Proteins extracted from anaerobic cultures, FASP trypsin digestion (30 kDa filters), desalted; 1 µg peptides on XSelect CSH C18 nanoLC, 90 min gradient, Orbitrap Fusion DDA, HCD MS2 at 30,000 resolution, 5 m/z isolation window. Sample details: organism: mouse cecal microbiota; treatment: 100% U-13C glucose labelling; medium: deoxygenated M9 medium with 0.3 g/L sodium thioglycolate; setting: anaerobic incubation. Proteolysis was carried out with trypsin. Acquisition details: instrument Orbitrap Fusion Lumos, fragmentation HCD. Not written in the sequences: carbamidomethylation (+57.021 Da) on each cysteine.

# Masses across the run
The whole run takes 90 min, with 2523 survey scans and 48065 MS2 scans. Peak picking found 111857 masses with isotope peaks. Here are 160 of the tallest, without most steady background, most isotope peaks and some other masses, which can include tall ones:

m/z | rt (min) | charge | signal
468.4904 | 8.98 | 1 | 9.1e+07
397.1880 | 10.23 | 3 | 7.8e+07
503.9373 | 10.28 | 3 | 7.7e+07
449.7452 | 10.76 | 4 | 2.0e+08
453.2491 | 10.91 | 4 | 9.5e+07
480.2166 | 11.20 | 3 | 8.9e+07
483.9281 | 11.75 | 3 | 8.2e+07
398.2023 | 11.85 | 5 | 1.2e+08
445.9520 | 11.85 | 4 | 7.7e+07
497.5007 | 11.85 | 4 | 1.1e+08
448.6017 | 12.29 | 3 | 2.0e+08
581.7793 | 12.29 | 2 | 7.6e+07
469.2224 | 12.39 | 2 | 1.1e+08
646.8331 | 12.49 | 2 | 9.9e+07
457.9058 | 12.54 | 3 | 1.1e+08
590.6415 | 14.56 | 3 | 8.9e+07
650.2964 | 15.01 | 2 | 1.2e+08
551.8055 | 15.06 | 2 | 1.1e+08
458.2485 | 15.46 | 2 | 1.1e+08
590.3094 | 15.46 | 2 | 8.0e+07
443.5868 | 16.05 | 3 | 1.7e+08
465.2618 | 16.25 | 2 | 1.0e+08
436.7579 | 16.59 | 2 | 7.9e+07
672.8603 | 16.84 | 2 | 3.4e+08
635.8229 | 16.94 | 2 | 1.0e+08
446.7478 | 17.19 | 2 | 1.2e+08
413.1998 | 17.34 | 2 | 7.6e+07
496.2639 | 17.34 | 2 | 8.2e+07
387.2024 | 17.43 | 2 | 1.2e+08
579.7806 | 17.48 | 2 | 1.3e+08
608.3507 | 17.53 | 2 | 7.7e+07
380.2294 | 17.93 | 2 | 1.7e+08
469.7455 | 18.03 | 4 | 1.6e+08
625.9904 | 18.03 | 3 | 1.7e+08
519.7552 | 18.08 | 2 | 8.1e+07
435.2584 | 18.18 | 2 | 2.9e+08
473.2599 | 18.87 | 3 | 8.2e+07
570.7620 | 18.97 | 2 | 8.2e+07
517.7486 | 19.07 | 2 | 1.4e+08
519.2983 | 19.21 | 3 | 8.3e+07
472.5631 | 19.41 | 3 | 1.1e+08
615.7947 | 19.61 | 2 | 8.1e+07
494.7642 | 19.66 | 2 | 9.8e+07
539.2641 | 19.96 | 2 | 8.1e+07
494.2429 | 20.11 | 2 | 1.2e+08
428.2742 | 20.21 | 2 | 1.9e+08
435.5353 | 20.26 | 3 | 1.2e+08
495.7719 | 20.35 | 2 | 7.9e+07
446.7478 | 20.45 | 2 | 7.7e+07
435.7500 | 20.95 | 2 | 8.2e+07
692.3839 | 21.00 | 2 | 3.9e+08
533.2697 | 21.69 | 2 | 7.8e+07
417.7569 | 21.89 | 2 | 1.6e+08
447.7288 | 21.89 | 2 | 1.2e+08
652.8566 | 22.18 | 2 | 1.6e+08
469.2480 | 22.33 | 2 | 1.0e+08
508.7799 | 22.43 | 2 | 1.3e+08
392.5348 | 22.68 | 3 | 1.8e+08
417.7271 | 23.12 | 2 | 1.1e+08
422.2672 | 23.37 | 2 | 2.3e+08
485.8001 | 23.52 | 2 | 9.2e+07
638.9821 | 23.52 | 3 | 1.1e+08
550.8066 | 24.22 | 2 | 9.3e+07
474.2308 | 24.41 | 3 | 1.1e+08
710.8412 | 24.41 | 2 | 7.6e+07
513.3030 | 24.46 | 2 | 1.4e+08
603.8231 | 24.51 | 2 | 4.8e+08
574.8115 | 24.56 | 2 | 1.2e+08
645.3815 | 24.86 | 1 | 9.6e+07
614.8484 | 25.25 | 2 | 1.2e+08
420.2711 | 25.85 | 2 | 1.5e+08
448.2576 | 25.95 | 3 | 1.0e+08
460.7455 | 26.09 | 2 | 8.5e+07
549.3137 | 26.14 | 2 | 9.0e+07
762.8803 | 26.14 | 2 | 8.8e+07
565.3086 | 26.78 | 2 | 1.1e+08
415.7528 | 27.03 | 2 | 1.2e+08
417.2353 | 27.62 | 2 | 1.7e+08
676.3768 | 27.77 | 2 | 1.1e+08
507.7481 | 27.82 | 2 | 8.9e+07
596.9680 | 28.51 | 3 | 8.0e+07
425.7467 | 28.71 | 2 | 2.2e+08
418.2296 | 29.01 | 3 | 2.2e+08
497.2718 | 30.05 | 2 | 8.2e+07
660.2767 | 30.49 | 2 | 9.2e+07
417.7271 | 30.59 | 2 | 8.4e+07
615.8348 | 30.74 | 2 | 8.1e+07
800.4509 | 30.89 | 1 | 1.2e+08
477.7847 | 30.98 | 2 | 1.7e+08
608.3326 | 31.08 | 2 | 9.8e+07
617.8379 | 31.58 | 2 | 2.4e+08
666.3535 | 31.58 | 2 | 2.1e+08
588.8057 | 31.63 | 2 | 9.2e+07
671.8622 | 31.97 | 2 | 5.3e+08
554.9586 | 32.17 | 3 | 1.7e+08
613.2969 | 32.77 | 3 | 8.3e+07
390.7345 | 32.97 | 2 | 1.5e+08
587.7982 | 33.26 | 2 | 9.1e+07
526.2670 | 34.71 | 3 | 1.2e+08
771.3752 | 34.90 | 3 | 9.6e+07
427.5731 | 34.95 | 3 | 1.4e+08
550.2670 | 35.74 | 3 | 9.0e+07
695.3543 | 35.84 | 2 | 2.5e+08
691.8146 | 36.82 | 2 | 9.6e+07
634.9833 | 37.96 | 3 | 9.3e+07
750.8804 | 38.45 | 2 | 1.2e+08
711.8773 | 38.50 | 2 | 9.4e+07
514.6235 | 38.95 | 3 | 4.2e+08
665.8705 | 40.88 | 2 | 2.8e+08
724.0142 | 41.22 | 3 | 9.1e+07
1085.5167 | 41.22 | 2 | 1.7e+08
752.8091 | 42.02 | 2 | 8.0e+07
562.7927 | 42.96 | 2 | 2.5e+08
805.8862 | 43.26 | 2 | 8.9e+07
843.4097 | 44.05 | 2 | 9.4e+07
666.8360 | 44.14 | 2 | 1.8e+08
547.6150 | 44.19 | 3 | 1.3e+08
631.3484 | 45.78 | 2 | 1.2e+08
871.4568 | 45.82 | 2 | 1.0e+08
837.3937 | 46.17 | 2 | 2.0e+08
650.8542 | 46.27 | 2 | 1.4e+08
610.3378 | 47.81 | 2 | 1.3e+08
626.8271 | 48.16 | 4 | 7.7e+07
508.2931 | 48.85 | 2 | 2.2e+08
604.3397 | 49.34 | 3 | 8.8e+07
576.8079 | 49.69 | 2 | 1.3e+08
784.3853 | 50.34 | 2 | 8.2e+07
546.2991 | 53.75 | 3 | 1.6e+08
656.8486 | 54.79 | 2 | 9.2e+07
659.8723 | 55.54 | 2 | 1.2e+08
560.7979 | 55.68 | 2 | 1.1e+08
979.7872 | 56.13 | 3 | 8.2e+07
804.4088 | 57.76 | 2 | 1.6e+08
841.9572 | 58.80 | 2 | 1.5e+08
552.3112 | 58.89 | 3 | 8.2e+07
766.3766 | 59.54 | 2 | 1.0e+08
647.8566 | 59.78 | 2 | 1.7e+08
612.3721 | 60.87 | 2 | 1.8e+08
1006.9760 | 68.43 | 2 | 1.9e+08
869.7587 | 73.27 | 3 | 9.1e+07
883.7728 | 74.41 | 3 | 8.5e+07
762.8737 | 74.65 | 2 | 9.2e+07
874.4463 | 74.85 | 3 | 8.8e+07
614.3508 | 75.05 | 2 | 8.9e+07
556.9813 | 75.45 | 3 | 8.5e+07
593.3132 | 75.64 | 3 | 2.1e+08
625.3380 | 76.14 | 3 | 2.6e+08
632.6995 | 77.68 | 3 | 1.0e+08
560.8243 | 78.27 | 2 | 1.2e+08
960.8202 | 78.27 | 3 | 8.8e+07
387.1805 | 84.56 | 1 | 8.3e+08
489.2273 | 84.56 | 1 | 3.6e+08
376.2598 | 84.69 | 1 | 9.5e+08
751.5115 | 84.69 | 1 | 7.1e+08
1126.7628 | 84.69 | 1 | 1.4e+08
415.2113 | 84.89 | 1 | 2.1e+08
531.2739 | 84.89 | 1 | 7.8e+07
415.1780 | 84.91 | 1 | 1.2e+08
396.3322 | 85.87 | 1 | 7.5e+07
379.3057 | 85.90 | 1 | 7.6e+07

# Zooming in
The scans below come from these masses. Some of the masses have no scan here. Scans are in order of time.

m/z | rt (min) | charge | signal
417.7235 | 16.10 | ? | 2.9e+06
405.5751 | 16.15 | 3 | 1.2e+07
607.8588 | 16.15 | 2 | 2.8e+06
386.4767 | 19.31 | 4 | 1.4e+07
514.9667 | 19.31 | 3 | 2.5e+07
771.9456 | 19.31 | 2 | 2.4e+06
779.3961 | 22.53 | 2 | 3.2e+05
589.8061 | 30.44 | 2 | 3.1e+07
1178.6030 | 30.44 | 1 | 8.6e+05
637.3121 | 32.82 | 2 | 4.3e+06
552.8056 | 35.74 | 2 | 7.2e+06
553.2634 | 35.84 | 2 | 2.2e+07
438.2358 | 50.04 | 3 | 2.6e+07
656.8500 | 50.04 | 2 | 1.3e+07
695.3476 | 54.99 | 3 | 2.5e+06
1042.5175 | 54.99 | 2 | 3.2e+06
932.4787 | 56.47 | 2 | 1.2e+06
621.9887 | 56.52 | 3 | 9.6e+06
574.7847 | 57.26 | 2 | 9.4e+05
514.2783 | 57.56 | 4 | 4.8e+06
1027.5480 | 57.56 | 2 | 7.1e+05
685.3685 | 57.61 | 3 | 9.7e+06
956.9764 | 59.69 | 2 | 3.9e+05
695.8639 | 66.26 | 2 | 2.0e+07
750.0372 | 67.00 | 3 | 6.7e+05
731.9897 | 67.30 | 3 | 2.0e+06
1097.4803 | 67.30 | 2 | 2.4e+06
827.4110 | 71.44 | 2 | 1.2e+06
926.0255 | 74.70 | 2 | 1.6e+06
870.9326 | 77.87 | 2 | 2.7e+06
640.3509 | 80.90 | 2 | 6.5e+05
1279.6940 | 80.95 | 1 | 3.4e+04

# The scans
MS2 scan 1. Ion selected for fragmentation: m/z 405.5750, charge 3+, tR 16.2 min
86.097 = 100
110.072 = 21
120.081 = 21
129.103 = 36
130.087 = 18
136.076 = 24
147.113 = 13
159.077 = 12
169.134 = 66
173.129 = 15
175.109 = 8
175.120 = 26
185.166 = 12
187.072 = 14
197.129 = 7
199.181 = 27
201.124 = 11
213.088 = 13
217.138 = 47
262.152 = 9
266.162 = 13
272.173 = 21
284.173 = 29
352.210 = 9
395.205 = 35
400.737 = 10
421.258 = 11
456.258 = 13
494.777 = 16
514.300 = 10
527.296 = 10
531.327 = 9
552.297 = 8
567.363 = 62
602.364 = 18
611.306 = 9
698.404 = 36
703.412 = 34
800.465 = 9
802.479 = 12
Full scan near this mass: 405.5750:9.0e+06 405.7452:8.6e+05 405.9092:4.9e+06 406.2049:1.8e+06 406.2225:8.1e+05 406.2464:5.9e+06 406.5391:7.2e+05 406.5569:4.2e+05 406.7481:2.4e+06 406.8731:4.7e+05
Top hit: IIGEVTAEKVR
Chance of being right: 0.99
Annotation: 86.10 L/I immonium, 175.12 y1, 199.18 a2, 352.21 y6^2, 494.78 y9^2, 514.30 y4-NH3, 531.33 y4, 602.36 y5, 703.41 y6, 802.48 y7

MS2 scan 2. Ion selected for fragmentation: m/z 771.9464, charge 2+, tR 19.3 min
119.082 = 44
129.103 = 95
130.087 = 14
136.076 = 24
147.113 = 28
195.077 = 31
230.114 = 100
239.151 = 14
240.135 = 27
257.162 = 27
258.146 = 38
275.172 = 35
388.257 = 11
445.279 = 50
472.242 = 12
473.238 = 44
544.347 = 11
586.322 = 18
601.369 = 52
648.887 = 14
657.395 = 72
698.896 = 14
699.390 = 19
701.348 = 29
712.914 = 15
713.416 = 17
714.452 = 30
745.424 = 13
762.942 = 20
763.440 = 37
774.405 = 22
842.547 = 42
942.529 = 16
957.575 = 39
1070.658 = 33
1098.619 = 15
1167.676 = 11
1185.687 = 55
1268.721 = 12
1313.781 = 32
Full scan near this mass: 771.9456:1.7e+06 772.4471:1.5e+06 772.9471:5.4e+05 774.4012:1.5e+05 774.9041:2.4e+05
Top hit: TQKDLDKLGVGLQK
Chance of being right: 0.99
Annotation: 129.10 y1-H2O, 130.09 y1-NH3, 147.11 y1, 230.11 b2, 257.16 y2-H2O, 258.15 y2-NH3, 275.17 y2, 388.26 y3, 445.28 y4, 472.24 internal KDLD, 473.24 b4, 544.35 y5, 586.32 b5, 601.37 y6, 648.89 y12-NH3^2, 657.40 y12^2, 698.90 b13^2, 701.35 b6, 712.91 y13-NH3^2, 713.42 y13-NH3^2 isotope, 714.45 y7, 762.94 precursor-H2O^2, 763.44 precursor-NH3^2, 842.55 y8, 942.53 b8, 957.58 y9, 1070.66 y10, 1098.62 b10, 1167.68 y11-H2O, 1185.69 y11, 1268.72 b12, 1313.78 y12

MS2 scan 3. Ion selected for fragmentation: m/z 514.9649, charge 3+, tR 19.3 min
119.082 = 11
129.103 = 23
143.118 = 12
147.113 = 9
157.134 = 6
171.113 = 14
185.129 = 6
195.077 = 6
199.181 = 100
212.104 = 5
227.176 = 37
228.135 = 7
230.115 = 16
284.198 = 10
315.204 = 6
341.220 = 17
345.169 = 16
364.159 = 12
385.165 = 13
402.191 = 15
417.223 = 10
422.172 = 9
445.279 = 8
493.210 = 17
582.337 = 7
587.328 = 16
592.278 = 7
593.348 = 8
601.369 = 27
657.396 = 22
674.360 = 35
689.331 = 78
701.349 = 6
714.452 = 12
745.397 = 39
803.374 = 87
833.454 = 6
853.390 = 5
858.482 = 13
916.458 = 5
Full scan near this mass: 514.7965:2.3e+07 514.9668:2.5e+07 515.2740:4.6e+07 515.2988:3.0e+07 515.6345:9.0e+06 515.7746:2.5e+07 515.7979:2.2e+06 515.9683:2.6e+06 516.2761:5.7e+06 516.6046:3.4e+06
The same neutral mass as scan 2, in a different charge state and at about the same time. Recurring here: that scan's b2, b6, y1, y4, y6, y7 and y12^2.
Top hit: TQKDLDKLGVGLQK
Chance of being right: 0.90
Annotation: 129.10 y1-H2O, 147.11 y1, 212.10 b2-H2O, 230.12 b2, 445.28 y4, 593.35 y11^2, 601.37 y6, 657.40 y12^2, 701.35 b6, 714.45 y7

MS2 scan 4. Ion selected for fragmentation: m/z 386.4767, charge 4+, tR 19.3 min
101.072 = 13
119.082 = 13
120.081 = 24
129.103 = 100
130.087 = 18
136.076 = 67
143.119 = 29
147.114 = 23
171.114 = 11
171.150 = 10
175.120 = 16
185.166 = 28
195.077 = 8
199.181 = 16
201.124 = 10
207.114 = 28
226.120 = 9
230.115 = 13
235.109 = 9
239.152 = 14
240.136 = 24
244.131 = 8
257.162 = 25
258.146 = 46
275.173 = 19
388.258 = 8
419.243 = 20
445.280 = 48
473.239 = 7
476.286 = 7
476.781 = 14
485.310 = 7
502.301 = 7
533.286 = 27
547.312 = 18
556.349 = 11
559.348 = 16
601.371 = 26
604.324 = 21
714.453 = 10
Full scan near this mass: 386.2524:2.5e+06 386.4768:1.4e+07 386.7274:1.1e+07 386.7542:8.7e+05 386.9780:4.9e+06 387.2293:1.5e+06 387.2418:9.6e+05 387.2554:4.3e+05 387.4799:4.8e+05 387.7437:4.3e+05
Same neutral mass as scan 2, in a different charge state and at about the same time. The peaks in common include that scan's b2, b4, y1, y2, y3, y4, y6 and y7.
Top hit: TQKDLDKLGVGLQK
Chance of being right: 0.99
Annotation: 101.07 Q immonium, 129.10 y1-H2O, 130.09 y1-NH3, 147.11 y1, 230.12 b2, 257.16 y2-H2O, 258.15 y2-NH3, 275.17 y2, 388.26 y3, 445.28 y4, 473.24 b4, 601.37 y6, 714.45 y7

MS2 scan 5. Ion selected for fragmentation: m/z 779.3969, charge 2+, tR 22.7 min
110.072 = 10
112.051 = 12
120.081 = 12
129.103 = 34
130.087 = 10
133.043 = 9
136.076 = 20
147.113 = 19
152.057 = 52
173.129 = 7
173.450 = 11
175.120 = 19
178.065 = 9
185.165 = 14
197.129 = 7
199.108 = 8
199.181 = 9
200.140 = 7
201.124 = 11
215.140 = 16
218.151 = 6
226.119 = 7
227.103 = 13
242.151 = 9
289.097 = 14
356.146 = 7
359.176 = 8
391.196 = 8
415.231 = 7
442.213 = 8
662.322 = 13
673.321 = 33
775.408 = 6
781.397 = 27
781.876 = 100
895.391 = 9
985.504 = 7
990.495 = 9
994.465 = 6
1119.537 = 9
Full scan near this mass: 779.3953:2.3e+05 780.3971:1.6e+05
Top hit: VIPEESQLSSAQNR
Chance of being right: 0.90
Annotation: 175.12 y1, 185.17 a2, 662.32 y6, 673.32 y12^2, 775.41 y7, 990.50 y9, 1119.54 y10

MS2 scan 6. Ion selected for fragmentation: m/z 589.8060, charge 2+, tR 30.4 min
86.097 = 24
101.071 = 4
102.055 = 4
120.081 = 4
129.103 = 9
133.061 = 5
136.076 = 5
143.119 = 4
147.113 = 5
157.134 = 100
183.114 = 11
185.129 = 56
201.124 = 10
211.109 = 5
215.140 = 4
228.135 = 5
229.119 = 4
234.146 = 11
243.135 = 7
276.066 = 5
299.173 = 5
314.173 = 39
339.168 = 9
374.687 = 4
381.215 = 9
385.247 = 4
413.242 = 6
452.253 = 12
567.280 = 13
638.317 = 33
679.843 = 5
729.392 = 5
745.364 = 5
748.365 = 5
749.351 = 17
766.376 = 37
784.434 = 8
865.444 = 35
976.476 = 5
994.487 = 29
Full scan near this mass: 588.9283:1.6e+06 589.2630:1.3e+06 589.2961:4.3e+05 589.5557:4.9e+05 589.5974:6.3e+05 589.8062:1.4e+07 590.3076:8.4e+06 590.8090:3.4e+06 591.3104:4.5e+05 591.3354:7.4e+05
Top hit: ALEVQADAFSK
Chance of being right: 0.99
Annotation: 86.10 L/I immonium, 101.07 Q immonium, 102.06 E immonium, 120.08 F immonium, 129.10 y1-H2O, 147.11 y1, 157.13 a2, 185.13 b2, 201.12 internal EV-CO, 211.11 internal EV-H2O, 215.14 internal LE-CO, 228.14 internal VQ, 229.12 internal EV, 234.15 y2, 243.14 internal LE, 299.17 internal VQA, 314.17 b3, 374.69 y7-H2O^2, 381.22 y3, 385.25 a4, 413.24 b4, 452.25 y4, 567.28 y5, 638.32 y6, 748.37 y7-H2O, 749.35 y7-NH3, 766.38 y7, 865.44 y8, 976.48 y9-H2O, 994.49 y9

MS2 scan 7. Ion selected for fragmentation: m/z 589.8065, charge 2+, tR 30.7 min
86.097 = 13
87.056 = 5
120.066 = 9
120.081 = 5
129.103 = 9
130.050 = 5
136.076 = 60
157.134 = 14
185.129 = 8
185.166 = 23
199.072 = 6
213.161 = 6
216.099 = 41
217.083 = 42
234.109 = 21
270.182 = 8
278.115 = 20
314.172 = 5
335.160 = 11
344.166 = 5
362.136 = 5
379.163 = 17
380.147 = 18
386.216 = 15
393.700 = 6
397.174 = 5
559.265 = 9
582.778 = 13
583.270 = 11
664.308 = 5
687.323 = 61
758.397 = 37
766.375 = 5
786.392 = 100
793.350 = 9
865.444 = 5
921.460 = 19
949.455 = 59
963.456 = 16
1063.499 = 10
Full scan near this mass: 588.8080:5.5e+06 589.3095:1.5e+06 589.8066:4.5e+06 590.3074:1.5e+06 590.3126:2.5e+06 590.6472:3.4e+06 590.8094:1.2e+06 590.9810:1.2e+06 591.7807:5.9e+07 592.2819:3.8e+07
Same precursor as scan 6 and at about the same time. Recurring here: scan 6's b2, b3, y7 and y8.
Top hit: ALEVQADAFSK
Chance of being right: 0.90
Annotation: 86.10 L/I immonium, 120.08 F immonium, 129.10 y1-H2O, 157.13 a2, 185.13 b2, 314.17 b3, 766.38 y7, 865.44 y8
Apparently also in the isolation window: VIGIEYDPNR (2+, m/z 588.31): 213.16 b2, 270.18 b3, 386.22 y3, 664.31 y5, 793.35 y6, 963.46 y8

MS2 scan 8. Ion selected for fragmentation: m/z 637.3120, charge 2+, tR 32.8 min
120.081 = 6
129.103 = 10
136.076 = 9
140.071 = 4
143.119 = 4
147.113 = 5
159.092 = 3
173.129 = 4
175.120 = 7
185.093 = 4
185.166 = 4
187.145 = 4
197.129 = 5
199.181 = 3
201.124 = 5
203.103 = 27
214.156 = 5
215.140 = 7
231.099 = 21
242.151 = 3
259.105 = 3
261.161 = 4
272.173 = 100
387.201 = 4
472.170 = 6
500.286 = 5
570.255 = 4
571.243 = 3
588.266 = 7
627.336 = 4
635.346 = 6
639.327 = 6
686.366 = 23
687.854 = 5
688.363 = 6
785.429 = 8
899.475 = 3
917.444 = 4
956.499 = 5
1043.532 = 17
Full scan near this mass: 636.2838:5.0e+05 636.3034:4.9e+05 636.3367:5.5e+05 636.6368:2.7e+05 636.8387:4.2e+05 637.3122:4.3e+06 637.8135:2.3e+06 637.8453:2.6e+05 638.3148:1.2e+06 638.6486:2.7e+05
Top hit: TESGNVWLDPR
Chance of being right: 0.99
Annotation: 159.09 W immonium, 175.12 y1, 203.10 a2, 231.10 b2, 259.11 internal SGN, 272.17 y2, 387.20 y3, 472.17 b5-NH3, 500.29 y4, 570.26 b6-H2O, 571.24 b6-NH3, 588.27 b6, 686.37 y5, 785.43 y6, 899.48 y7, 956.50 y8, 1043.53 y9

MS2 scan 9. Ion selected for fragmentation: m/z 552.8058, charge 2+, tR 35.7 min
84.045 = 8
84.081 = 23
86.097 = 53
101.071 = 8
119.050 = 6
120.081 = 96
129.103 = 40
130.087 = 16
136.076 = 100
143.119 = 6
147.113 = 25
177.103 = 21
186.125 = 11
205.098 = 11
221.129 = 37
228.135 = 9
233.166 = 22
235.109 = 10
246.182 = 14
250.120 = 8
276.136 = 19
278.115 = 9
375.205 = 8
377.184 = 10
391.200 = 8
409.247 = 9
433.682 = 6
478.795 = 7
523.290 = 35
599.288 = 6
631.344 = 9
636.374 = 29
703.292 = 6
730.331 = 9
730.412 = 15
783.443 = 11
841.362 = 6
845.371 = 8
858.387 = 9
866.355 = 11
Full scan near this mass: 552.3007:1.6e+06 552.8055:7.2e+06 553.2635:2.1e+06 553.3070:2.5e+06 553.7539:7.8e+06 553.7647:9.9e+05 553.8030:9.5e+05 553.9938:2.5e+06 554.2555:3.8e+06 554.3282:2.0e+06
Top hit: GFAVVADQIGK
Chance of being right: 0.99
Annotation: 84.05 Q-NH3 immonium, 84.08 K-NH3 immonium, 86.10 L/I immonium, 101.07 Q immonium, 120.08 F immonium, 129.10 y1-H2O, 130.09 y1-NH3, 147.11 y1, 177.10 a2, 186.13 y2-H2O, 205.10 b2, 276.14 b3, 375.21 b4, 631.34 y6, 730.41 y7
Apparently also in the isolation window: TFQMASYMK (2+, m/z 553.75): 377.18 b3, 599.29 y5, 730.33 y6, 858.39 y7

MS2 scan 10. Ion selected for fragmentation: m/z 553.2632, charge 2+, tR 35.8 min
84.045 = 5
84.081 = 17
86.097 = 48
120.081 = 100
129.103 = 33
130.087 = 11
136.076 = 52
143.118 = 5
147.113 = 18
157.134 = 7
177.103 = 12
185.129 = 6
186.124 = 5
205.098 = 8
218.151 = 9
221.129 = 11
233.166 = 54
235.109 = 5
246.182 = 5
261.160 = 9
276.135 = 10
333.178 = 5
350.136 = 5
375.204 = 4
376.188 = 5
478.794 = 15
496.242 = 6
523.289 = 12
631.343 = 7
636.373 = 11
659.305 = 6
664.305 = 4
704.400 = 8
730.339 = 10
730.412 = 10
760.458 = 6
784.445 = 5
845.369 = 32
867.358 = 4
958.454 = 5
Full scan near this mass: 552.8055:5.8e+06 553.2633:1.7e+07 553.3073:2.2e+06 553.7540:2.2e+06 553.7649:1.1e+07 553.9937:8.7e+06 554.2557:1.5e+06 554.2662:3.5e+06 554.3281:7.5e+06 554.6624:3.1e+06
Top hit: FLDAYYDAK
Chance of being right: 0.99
Annotation: 84.08 K-NH3 immonium, 86.10 L/I immonium, 120.08 F immonium, 129.10 y1-H2O, 130.09 y1-NH3, 136.08 Y immonium, 147.11 y1, 218.15 y2, 233.17 a2, 235.11 internal AY, 261.16 b2, 333.18 y3, 350.14 internal DAY, 376.19 b3, 496.24 y4, 659.31 y5, 730.34 y6, 845.37 y7, 958.45 y8
Apparently also in the isolation window: GFAVVADQIGK (2+, m/z 552.81): 205.10 b2, 276.14 b3, 375.20 b4, 631.34 y6, 730.41 y7

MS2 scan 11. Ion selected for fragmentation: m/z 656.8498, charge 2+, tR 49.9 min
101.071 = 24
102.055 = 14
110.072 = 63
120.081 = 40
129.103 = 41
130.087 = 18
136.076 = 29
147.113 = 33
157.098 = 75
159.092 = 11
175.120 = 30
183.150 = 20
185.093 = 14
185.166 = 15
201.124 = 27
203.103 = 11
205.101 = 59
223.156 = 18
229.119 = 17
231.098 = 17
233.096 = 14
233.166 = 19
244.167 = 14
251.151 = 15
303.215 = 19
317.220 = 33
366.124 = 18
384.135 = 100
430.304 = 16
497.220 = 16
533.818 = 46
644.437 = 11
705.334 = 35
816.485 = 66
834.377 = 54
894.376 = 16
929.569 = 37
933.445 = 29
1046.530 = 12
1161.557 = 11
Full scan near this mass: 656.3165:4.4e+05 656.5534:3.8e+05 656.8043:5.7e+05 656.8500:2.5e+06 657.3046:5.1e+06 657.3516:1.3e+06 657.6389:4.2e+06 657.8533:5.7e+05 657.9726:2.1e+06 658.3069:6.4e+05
Top hit: DMHIGDTIIGIK
Chance of being right: 0.99
Annotation: 110.07 H immonium, 129.10 y1-H2O, 130.09 y1-NH3, 147.11 y1, 317.22 y3, 366.12 b3-H2O, 384.14 b3, 430.30 y4, 497.22 b4, 533.82 y10^2, 644.44 y6, 816.49 y8, 929.57 y9

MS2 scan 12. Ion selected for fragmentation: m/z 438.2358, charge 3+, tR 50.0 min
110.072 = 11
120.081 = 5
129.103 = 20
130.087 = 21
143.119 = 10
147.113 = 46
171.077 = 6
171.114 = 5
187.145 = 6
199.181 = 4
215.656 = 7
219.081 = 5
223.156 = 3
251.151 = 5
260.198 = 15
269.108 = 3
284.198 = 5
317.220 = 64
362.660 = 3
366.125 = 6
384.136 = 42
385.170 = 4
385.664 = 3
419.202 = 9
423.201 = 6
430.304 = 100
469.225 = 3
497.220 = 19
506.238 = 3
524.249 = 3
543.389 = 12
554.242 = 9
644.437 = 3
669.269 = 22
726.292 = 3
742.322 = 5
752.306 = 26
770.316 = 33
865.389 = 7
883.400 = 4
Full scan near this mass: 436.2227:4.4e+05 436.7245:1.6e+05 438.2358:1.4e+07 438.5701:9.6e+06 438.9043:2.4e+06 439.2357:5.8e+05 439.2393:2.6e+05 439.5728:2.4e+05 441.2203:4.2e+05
Same neutral mass as scan 11, in a different charge state and at about the same time. Shared peaks include that scan's b3, b4, y1, y3, y4 and y6.
Top hit: DMHIGDTIIGIK
Chance of being right: 0.99
Annotation: 110.07 H immonium, 129.10 y1-H2O, 130.09 y1-NH3, 143.12 internal IG-CO, 147.11 y1, 171.11 internal IG, 215.66 y4^2, 219.08 a2, 223.16 internal HI-CO, 251.15 internal HI, 260.20 y2, 269.11 internal MH, 284.20 internal IIG, 317.22 y3, 366.13 b3-H2O, 384.14 b3, 385.66 b7^2, 423.20 internal HIGD, 430.30 y4, 469.23 a4, 497.22 b4, 543.39 y5, 554.24 b5, 644.44 y6, 669.27 b6, 742.32 a7, 752.31 b7-H2O, 770.32 b7, 865.39 b8-H2O, 883.40 b8

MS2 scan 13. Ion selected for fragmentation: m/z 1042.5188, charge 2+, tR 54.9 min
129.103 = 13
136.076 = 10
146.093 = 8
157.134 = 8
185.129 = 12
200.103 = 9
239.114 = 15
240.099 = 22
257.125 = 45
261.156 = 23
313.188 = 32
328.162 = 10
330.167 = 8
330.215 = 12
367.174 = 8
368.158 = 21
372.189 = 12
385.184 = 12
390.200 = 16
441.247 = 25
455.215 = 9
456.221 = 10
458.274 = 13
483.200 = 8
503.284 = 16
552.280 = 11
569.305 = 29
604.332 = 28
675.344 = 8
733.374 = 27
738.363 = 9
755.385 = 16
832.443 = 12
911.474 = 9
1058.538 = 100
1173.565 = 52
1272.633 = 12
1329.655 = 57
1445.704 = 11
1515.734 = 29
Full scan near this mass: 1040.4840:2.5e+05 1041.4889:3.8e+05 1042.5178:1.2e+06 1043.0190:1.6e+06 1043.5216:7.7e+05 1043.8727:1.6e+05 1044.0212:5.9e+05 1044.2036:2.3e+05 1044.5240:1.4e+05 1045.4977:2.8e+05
Top hit: LAQQQWGVDPEVETLENK
Chance of being right: 0.99
Annotation: 129.10 y1-H2O, 157.13 a2, 185.13 b2, 200.10 internal AQ, 257.13 internal QQ, 261.16 y2, 313.19 b3, 328.16 internal AQQ, 330.17 internal VET, 372.19 y3-H2O, 385.18 internal QQQ, 390.20 y3, 441.25 b4, 455.22 internal PEVE, 456.22 internal AQQQ, 503.28 y4, 552.28 b5-NH3, 569.31 b5, 604.33 y5, 733.37 y6, 738.36 b6-NH3, 755.39 b6, 832.44 y7, 911.47 b8, 1058.54 y9, 1173.57 y10, 1272.63 y11, 1329.66 y12, 1515.73 y13

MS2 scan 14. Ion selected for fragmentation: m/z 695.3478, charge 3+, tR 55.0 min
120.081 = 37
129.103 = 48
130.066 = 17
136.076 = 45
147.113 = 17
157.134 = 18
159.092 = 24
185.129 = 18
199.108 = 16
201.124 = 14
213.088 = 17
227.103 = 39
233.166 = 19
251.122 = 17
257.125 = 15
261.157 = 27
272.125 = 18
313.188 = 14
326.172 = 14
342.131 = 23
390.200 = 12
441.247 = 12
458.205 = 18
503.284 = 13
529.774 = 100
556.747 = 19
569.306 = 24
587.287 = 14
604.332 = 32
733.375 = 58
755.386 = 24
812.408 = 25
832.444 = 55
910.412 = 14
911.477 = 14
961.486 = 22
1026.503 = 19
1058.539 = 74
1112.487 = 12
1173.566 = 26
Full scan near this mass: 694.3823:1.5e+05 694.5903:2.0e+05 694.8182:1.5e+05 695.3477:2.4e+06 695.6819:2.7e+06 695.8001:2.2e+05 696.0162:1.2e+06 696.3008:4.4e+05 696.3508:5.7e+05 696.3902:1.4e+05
Same neutral mass as scan 13, in a different charge state and at about the same time. The peaks in common include scan 13's y2, y3, y4, y5, y6, y7, y9 and y10.
Top hit: LAQQQWGVDPEVETLENK
Chance of being right: 0.99
Annotation: 129.10 y1-H2O, 147.11 y1, 157.13 a2, 159.09 W immonium, 185.13 b2, 199.11 internal PE-CO, 213.09 internal DP, 227.10 internal PE, 257.13 internal QQ, 261.16 y2, 272.13 internal GVD, 313.19 b3, 326.17 internal PEV, 342.13 internal DPE, 390.20 y3, 441.25 b4, 458.21 internal WGVD, 503.28 y4, 529.77 y9^2, 569.31 b5, 587.29 y10^2, 604.33 y5, 733.38 y6, 755.39 b6, 812.41 b7, 832.44 y7, 911.48 b8, 961.49 y8, 1026.50 b9, 1058.54 y9, 1173.57 y10

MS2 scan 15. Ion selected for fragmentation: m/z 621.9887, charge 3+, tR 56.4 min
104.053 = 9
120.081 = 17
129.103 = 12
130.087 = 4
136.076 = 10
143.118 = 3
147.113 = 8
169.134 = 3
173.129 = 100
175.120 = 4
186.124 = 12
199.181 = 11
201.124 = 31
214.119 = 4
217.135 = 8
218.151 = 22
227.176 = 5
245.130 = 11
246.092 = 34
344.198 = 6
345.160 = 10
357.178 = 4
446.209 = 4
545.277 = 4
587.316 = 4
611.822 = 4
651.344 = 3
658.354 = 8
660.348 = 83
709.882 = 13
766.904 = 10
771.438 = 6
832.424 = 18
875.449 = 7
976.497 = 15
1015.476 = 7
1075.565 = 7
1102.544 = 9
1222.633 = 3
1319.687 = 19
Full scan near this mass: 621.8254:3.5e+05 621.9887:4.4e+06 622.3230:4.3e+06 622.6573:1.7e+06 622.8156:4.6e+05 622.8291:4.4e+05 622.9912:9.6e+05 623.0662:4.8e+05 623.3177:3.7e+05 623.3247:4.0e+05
Top hit: SLMNVPFVTGN[Deamidated]KELDAK
Chance of being right: 0.90
Annotation: 104.05 M immonium, 120.08 F immonium, 129.10 y1-H2O, 130.09 y1-NH3, 147.11 y1, 173.13 a2, 186.12 internal NV-CO, 201.12 b2, 214.12 internal NV, 217.14 internal PF-CO, 218.15 y2, 245.13 internal PF, 246.09 internal MN, 344.20 internal VPF, 345.16 internal MNV, 446.21 b4, 545.28 b5, 611.82 y11^2, 651.34 y12-H2O^2, 660.35 y12^2, 709.88 y13^2, 766.90 y14^2, 832.42 y15^2, 875.45 y8, 976.50 y9, 1075.57 y10, 1222.63 y11, 1319.69 y12

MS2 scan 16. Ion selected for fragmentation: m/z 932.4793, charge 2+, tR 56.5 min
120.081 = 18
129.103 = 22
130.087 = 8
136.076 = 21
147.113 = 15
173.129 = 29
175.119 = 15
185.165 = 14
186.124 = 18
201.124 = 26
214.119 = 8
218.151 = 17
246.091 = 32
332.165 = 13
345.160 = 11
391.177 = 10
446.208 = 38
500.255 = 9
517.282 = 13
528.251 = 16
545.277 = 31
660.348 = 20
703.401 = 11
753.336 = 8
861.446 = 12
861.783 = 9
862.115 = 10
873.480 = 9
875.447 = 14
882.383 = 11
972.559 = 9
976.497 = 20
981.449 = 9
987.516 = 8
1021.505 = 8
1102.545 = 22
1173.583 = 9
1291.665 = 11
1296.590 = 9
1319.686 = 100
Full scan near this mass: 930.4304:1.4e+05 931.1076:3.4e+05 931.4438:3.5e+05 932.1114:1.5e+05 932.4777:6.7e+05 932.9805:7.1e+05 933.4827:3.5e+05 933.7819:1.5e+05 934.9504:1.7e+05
The same neutral mass as scan 15, at another charge and at about the same time. The peaks in common include scan 15's b4, b5, y1, y2, y8, y9, y12 and y12^2.
Top hit: SLMNVPFVTGN[Deamidated]KELDAK
Chance of being right: 0.95
Annotation: 120.08 F immonium, 129.10 y1-H2O, 130.09 y1-NH3, 147.11 y1, 173.13 a2, 186.12 internal NV-CO, 201.12 b2, 214.12 internal NV, 218.15 y2, 246.09 internal MN, 332.17 b3, 345.16 internal MNV, 446.21 b4, 517.28 a5, 528.25 b5-NH3, 545.28 b5, 660.35 y12^2, 703.40 y6, 875.45 y8, 976.50 y9, 1319.69 y12

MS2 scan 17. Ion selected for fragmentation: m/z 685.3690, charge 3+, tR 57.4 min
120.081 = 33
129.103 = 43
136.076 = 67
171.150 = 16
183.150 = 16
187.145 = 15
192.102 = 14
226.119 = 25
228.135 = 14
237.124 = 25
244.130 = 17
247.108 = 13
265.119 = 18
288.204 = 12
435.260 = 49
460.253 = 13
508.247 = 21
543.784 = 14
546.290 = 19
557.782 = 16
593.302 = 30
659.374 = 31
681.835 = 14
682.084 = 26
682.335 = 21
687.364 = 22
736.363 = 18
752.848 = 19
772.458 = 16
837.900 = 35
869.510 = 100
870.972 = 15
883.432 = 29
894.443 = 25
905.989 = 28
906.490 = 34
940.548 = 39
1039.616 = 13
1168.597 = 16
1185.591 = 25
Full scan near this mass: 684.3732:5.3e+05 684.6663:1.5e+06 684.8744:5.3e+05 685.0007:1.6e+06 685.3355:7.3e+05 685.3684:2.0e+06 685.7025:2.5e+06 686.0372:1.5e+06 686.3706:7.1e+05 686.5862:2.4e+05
Top hit: DKAIAYHDTVAPLLEEIR
Chance of being right: 0.90
Annotation: 136.08 Y immonium, 226.12 b2-H2O, 244.13 b2, 288.20 y2, 435.26 y7^2, 508.25 b9^2, 546.29 y4, 557.78 b10^2, 593.30 b11^2, 659.37 y5, 772.46 y6, 869.51 y7, 905.99 y16^2, 906.49 y16^2 isotope, 940.55 y8, 1039.62 y9, 1185.59 b11
Apparently also in the isolation window: VVATLFFEPSTR (2+, m/z 683.87): 460.25 y4, 736.36 y6, 883.43 y7, 1168.60 y10

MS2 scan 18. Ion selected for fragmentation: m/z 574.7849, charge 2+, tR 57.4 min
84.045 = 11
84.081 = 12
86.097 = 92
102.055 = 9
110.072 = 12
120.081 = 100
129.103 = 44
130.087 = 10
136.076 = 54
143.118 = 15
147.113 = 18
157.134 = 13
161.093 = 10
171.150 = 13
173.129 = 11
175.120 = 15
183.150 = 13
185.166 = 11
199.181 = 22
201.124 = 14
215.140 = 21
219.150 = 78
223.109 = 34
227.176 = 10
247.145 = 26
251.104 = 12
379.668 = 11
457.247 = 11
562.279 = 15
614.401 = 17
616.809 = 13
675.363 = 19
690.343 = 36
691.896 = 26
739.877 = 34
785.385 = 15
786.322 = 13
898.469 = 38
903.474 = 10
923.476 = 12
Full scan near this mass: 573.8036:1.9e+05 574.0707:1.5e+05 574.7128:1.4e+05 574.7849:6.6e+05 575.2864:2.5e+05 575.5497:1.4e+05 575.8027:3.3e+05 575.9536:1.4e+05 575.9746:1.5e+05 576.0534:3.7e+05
Top hit: TSDYVAAFFK
Chance of being right: 0.60
Not ruled out: something unlisted (confidence 0.40)
Annotation: 84.08 K-NH3 immonium, 120.08 F immonium, 129.10 y1-H2O, 130.09 y1-NH3, 136.08 Y immonium, 147.11 y1, 161.09 a2

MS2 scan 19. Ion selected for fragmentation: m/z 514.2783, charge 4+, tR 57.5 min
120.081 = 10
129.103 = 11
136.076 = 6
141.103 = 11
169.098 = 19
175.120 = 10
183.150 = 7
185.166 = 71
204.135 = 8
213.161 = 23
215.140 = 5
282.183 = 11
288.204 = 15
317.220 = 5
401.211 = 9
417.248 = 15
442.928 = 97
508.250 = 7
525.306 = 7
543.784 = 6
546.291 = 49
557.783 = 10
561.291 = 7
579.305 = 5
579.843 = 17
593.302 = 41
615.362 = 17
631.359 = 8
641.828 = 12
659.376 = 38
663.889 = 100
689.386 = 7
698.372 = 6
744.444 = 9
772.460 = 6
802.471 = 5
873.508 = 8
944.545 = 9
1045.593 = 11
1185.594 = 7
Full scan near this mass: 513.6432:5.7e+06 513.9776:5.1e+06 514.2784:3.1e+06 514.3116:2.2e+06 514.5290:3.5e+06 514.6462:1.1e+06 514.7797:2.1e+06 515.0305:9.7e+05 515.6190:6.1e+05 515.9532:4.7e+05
Same neutral mass as scan 17, in a different charge state and at about the same time. Shared peaks include that scan's b9^2, b10^2, b11, b11^2, y2, y4, y5 and y6.
Top hit: DKAIAYHDTVAPLLEEIR
Chance of being right: 0.99
Annotation: 136.08 Y immonium, 175.12 y1, 282.18 internal APL, 288.20 y2, 417.25 y3, 508.25 b9^2, 546.29 y4, 557.78 b10^2, 593.30 b11^2, 641.83 b12^2, 659.38 y5, 698.37 b13^2, 772.46 y6, 1185.59 b11
Apparently also in the isolation window: IVPALTAALKDELGK (3+, m/z 513.64): 204.14 y2, 213.16 b2, 317.22 y3, 561.29 y5, 689.39 y6, 802.47 y7, 873.51 y8, 944.55 y9, 1045.59 y10

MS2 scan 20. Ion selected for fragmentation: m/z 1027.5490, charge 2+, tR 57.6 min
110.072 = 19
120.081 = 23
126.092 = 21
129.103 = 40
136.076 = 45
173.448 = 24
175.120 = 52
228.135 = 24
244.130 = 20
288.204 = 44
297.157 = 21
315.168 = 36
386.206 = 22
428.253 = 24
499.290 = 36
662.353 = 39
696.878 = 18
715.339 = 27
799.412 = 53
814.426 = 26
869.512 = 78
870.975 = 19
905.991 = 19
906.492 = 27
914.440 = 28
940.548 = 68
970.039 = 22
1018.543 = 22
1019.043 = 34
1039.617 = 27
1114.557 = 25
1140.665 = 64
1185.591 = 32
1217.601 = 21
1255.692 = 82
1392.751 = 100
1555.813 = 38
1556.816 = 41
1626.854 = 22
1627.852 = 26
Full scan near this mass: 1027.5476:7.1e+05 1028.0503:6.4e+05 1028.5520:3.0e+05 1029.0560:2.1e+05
The same neutral mass as scan 19, at another charge and at about the same time. The peaks in common include that scan's b11, y1 and y2.
Top hit: DKAIAYHDTVAPLLEEIR
Chance of being right: 0.99
Annotation: 110.07 H immonium, 136.08 Y immonium, 175.12 y1, 244.13 b2, 288.20 y2, 297.16 b3-H2O, 315.17 b3, 428.25 b4, 499.29 b5, 662.35 b6, 696.88 y12^2, 799.41 b7, 869.51 y7, 905.99 y16^2, 906.49 y16^2 isotope, 914.44 b8, 940.55 y8, 970.04 y17^2, 1018.54 precursor-H2O^2, 1019.04 precursor-NH3^2, 1039.62 y9, 1114.56 b10, 1140.67 y10, 1185.59 b11, 1255.69 y11, 1392.75 y12, 1555.81 y13, 1556.82 y13 isotope, 1626.85 y14, 1627.85 y14 isotope

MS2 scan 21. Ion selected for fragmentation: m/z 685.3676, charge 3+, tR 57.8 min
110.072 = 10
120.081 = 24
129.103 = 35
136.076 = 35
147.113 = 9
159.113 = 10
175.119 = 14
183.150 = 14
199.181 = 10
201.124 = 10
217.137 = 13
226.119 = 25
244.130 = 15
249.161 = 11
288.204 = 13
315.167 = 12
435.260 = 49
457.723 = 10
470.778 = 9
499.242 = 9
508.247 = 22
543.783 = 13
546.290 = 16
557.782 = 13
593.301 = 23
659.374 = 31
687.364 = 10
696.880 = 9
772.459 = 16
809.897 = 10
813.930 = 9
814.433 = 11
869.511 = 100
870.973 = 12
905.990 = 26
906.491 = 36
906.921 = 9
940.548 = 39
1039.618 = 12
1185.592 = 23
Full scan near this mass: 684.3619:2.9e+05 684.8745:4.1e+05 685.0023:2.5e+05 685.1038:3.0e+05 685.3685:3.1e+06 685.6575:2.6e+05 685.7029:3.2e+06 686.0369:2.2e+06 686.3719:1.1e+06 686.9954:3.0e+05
The same neutral mass as scan 20, in a different charge state and at about the same time. Shared peaks include that scan's b11, y1, y2, y7, y8, y9, y12^2 and y16^2.
Top hit: DKAIAYHDTVAPLLEEIR
Chance of being right: 0.99
Annotation: 110.07 H immonium, 136.08 Y immonium, 175.12 y1, 201.12 internal TV, 226.12 b2-H2O, 244.13 b2, 288.20 y2, 315.17 b3, 435.26 y7^2, 457.72 b8^2, 470.78 y8^2, 499.24 b9-H2O^2, 508.25 b9^2, 546.29 y4, 557.78 b10^2, 593.30 b11^2, 659.37 y5, 696.88 y12^2, 772.46 y6, 813.93 y14^2, 814.43 y14^2 isotope, 869.51 y7, 905.99 y16^2, 906.49 y16^2 isotope, 940.55 y8, 1039.62 y9, 1185.59 b11

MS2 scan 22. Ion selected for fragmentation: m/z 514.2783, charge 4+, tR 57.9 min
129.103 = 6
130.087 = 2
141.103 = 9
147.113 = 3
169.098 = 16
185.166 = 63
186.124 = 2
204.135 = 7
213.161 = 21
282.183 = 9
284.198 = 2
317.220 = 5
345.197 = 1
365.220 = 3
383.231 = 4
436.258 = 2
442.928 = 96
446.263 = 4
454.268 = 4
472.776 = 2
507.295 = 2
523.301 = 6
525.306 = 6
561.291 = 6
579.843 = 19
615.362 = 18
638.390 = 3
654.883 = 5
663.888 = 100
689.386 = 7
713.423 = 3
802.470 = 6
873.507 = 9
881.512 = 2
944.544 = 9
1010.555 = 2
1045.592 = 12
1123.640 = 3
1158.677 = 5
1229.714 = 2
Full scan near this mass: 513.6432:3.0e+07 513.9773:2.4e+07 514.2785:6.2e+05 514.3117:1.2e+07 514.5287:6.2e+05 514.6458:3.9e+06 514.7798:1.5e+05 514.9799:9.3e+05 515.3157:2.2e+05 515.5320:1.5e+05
Top hit: DKAIAYHDTVAPLLEEIR
Chance of being right: 0.40
Not ruled out: IVINMGIGDARENPKGLEK (confidence 0.15); something unlisted (confidence 0.45)
Another sequence also explains some of the peaks.
Annotation for the first candidate: 1123.64 y10-NH3
Apparently also in the isolation window: IVPALTAALKDELGK (3+, m/z 513.64): 147.11 y1, 204.14 y2, 213.16 b2, 317.22 y3, 446.26 y4, 561.29 y5, 689.39 y6, 802.47 y7, 873.51 y8, 944.54 y9, 1045.59 y10, 1158.68 y11, 1229.71 y12

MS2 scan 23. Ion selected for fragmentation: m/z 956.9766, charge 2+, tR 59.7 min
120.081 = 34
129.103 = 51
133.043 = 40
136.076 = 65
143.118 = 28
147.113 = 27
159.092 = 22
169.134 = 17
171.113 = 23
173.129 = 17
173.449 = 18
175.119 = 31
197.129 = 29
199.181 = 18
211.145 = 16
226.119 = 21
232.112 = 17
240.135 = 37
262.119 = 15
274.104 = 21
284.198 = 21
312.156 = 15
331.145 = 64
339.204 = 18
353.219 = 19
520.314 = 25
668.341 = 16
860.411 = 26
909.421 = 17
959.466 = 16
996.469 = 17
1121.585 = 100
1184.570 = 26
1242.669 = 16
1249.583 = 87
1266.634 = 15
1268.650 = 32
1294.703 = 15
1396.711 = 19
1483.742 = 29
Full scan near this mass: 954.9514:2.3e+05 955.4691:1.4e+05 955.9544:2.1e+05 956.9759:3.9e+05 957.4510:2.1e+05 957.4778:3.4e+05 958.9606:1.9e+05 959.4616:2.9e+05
Top hit: VACVSGAFPSSQSFLEVK
Chance of being right: 0.90
Annotation: 120.08 F immonium, 129.10 y1-H2O, 133.04 C(cam) immonium, 143.12 a2, 147.11 y1, 171.11 b2, 331.15 b3, 1121.59 y10, 1268.65 y11, 1396.71 y13, 1483.74 y14

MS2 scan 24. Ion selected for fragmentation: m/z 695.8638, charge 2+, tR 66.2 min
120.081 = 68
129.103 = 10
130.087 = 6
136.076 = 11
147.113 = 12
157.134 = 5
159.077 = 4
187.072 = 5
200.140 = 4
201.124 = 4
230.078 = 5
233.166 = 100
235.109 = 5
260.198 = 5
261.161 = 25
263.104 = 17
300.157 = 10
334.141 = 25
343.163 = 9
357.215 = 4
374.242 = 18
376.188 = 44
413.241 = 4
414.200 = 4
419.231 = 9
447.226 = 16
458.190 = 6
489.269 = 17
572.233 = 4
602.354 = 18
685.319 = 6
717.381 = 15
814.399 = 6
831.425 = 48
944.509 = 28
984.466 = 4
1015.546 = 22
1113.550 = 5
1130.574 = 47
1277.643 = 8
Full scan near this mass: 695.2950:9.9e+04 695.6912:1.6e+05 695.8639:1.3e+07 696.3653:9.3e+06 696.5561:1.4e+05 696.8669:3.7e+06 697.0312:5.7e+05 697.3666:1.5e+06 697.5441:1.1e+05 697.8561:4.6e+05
Top hit: IFDALNDVENIK
Chance of being right: 0.99
Annotation: 120.08 F immonium, 129.10 y1-H2O, 130.09 y1-NH3, 147.11 y1, 159.08 internal DA-CO, 187.07 internal DA, 230.08 internal ND, 233.17 a2, 235.11 internal FD-CO, 260.20 y2, 261.16 b2, 263.10 internal FD, 300.16 internal DAL, 334.14 internal FDA, 343.16 internal LND, 357.22 y3-NH3, 374.24 y3, 376.19 b3, 414.20 internal DALN, 419.23 a4, 447.23 b4, 458.19 internal NDVE, 602.35 y5, 717.38 y6, 814.40 y7-NH3, 831.43 y7, 944.51 y8, 1015.55 y9, 1113.55 y10-NH3, 1130.57 y10, 1277.64 y11

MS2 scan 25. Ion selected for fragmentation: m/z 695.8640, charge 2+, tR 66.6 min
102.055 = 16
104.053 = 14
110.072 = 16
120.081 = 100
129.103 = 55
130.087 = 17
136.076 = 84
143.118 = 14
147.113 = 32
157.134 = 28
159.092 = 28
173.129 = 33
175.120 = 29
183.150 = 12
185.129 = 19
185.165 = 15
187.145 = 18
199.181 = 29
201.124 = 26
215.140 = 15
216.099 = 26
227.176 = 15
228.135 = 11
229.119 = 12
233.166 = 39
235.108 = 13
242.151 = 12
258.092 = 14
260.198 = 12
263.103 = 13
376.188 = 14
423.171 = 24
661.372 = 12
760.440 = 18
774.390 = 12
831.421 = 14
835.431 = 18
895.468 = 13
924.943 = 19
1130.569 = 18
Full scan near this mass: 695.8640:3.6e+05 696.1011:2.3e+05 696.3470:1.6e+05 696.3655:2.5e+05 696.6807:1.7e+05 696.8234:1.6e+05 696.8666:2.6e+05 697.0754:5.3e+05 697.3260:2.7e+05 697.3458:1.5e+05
The same precursor as scan 24 and at about the same time. The peaks in common include scan 24's b3, y1, y2, y7 and y10.
Top hit: IFDALNDVENIK
Chance of being right: 0.90
Annotation: 102.06 E immonium, 120.08 F immonium, 129.10 y1-H2O, 130.09 y1-NH3, 147.11 y1, 233.17 a2, 260.20 y2, 376.19 b3, 831.42 y7, 1130.57 y10

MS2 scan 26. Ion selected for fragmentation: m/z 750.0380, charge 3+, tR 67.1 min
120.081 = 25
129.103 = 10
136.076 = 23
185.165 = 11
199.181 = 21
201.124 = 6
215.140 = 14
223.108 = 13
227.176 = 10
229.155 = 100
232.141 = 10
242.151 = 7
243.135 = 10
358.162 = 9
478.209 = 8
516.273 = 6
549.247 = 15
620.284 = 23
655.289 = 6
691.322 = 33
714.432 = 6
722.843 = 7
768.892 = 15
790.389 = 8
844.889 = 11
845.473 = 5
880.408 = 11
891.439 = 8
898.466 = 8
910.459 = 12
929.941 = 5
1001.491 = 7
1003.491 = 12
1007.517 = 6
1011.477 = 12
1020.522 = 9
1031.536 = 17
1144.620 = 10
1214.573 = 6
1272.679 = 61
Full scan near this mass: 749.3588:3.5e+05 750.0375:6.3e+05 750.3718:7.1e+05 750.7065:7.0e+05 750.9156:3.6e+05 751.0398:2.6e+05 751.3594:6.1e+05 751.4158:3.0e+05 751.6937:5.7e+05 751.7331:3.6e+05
Top hit: LLYVAPESFTKEENMAFMK
Chance of being right: 0.65
Not ruled out: LEDAPWPATKEELIDYAMR (confidence 0.20)
Another sequence also explains some of the peaks.
Annotation for the first candidate: 120.08 F immonium, 129.10 y1-H2O, 136.08 Y immonium, 199.18 a2, 227.18 b2, 844.89 y14^2, 880.41 y15^2, 929.94 y16^2, 1011.48 y17^2

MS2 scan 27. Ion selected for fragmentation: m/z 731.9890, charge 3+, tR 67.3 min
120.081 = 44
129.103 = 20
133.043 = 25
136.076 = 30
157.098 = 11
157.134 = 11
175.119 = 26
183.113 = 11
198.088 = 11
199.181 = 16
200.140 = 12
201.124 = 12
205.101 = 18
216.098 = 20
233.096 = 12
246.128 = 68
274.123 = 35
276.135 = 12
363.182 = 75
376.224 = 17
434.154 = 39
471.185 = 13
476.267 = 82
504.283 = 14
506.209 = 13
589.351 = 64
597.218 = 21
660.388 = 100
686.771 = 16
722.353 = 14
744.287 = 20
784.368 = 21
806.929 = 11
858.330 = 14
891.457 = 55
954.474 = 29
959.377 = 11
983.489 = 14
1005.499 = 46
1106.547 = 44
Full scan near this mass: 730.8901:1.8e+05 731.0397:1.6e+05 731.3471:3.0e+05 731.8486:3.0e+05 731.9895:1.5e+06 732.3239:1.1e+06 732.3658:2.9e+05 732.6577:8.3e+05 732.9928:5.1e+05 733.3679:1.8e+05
Top hit: CLCYFNTETNCAAILGMR
Chance of being right: 0.99
Annotation: 120.08 F immonium, 133.04 a1, 136.08 Y immonium, 175.12 y1, 198.09 internal NT-H2O, 216.10 internal NT, 246.13 a2, 274.12 b2, 363.18 y3, 434.15 b3, 476.27 y4, 589.35 y5, 597.22 b4, 660.39 y6, 744.29 b5, 858.33 b6, 891.46 y8, 959.38 b7, 1005.50 y9, 1106.55 y10

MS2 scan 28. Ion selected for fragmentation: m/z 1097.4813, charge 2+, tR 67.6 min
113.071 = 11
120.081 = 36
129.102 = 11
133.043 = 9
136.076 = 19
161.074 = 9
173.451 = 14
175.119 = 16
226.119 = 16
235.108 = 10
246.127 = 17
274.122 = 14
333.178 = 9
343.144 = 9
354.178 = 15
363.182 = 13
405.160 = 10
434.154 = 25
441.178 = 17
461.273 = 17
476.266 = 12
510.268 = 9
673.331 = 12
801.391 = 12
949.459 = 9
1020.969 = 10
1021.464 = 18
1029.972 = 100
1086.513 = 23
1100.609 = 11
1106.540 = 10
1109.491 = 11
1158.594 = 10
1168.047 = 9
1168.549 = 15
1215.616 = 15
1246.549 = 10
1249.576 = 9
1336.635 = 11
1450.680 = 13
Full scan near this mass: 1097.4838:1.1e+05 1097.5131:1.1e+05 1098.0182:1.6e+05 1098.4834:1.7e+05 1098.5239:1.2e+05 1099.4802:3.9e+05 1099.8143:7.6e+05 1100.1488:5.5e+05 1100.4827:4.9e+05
The same neutral mass as scan 27, in a different charge state and at about the same time. Recurring here: that scan's b2, b3, y1, y3, y4 and y10.
Top hit: CLCYFNTETNCAAILGMR
Chance of being right: 0.90
Annotation: 120.08 F immonium, 133.04 a1, 136.08 Y immonium, 175.12 y1, 246.13 a2, 274.12 b2, 363.18 y3, 434.15 b3, 476.27 y4, 1106.54 y10, 1336.64 y12, 1450.68 y13

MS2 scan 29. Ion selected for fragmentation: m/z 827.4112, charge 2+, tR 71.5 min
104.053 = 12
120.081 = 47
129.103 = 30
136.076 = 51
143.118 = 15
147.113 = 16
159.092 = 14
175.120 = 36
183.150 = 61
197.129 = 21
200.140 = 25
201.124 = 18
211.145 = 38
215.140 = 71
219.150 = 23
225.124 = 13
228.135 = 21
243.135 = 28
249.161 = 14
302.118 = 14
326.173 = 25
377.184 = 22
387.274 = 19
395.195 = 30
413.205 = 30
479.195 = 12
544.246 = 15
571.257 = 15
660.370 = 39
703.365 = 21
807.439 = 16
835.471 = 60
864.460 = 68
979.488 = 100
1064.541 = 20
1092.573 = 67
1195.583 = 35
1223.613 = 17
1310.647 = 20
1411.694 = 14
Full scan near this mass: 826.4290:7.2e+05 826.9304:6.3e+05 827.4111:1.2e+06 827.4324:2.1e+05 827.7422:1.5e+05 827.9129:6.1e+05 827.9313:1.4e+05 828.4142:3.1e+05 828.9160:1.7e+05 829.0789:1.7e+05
Top hit: EITSMIDGFGTDIVR
Chance of being right: 0.99
Annotation: 104.05 M immonium, 120.08 F immonium, 175.12 y1, 215.14 a2, 225.12 b2-H2O, 243.14 b2, 326.17 b3-H2O, 387.27 y3, 413.21 b4-H2O, 544.25 b5-H2O, 660.37 y6, 807.44 y7, 864.46 y8, 979.49 y9, 1092.57 y10, 1223.61 y11, 1310.65 y12, 1411.69 y13

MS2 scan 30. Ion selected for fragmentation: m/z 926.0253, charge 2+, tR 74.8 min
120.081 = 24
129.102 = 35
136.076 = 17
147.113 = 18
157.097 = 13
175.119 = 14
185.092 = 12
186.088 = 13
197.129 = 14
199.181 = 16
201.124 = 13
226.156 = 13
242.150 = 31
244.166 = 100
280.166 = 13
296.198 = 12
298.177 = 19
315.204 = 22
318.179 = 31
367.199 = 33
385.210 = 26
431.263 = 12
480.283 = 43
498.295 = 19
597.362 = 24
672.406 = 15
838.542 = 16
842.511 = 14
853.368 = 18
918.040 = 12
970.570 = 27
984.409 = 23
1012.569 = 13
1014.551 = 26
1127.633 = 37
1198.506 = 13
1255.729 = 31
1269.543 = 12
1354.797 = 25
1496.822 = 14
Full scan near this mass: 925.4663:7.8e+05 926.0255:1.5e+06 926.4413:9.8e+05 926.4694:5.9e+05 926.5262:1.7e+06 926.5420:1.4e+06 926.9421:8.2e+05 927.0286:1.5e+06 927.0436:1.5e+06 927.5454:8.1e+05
Top hit: GALIGGGGGGALGAGIGALIGGGK
Chance of being right: 0.90
Annotation: 129.10 y1-H2O, 147.11 y1, 242.15 b3, 318.18 y4, 431.26 y5, 672.41 y8, 842.51 y10, 970.57 y12, 1496.82 y20

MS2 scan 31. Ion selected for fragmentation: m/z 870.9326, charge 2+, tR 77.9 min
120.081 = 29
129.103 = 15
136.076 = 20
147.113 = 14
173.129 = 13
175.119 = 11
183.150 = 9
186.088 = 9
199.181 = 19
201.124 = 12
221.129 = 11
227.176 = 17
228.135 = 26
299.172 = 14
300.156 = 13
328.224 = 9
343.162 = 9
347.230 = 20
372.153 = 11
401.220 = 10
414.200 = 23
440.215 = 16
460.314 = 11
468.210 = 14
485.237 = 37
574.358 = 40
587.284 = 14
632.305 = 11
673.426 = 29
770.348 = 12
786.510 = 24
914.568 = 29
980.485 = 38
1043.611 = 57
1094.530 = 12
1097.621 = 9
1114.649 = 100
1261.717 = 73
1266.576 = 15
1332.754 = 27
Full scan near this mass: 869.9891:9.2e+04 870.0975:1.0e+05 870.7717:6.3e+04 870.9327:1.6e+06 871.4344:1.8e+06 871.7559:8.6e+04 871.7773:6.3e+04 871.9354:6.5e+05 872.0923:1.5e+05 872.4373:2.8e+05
Top hit: LLTFGDNPLADDFFR
Chance of being right: 0.99
Annotation: 120.08 F immonium, 175.12 y1, 199.18 a2, 227.18 b2, 328.22 b3, 770.35 y6, 980.49 y8, 1094.53 y9, 1266.58 y11

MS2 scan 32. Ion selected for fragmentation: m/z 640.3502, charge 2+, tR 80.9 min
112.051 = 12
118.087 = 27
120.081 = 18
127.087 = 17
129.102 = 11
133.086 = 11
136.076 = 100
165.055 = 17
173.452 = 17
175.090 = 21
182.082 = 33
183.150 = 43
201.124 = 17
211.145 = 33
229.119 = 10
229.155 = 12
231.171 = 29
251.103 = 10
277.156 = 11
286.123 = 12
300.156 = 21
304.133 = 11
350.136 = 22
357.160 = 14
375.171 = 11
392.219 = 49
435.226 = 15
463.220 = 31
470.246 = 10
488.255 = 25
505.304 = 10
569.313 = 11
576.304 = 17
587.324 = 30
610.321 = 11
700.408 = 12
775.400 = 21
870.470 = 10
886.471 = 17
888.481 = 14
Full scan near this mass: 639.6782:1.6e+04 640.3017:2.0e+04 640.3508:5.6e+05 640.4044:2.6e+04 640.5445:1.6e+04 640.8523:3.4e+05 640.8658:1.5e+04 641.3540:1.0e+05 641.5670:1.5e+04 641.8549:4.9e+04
Top hit: AMTALVLADYLV
Chance of being right: 0.99
Annotation: 118.09 y1, 136.08 Y immonium, 175.09 a2, 231.17 y2, 277.16 internal YL, 286.12 b3-H2O, 300.16 internal LAD, 304.13 b3, 350.14 internal ADY, 357.16 b4-H2O, 375.17 b4, 463.22 internal LADY, 470.25 b5-H2O, 488.26 b5, 569.31 b6-H2O, 587.32 b6, 700.41 b7, 886.47 b9

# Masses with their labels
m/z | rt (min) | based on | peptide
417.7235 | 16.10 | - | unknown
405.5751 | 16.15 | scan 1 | IIGEVTAEKVR
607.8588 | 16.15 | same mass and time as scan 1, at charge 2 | IIGEVTAEKVR
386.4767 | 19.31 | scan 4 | TQKDLDKLGVGLQK
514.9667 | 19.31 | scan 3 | TQKDLDKLGVGLQK
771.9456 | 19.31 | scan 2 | TQKDLDKLGVGLQK
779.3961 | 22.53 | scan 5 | VIPEESQLSSAQNR
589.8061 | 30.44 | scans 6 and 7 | ALEVQADAFSK
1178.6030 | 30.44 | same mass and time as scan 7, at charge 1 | ALEVQADAFSK
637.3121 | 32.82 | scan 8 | TESGNVWLDPR
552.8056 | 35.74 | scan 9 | GFAVVADQIGK
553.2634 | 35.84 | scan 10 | FLDAYYDAK
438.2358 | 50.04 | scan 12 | DMHIGDTIIGIK
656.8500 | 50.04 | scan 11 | DMHIGDTIIGIK
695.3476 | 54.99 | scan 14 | LAQQQWGVDPEVETLENK
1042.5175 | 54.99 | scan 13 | LAQQQWGVDPEVETLENK
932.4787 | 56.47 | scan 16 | SLMNVPFVTGN[Deamidated]KELDAK
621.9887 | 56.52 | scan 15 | SLMNVPFVTGN[Deamidated]KELDAK
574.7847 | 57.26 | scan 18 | TSDYVAAFFK (uncertain)
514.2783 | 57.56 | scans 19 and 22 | DKAIAYHDTVAPLLEEIR
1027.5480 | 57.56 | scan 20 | DKAIAYHDTVAPLLEEIR
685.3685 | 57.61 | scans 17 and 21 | DKAIAYHDTVAPLLEEIR
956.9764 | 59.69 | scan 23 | VACVSGAFPSSQSFLEVK
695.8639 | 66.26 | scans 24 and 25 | IFDALNDVENIK
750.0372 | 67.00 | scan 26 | LLYVAPESFTKEENMAFMK (uncertain)
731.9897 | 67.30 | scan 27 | CLCYFNTETNCAAILGMR
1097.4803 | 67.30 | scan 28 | CLCYFNTETNCAAILGMR
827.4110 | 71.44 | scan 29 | EITSMIDGFGTDIVR
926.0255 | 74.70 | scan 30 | GALIGGGGGGALGAGIGALIGGGK
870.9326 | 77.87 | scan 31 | LLTFGDNPLADDFFR
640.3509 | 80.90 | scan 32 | AMTALVLADYLV
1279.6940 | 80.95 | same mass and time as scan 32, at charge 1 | AMTALVLADYLV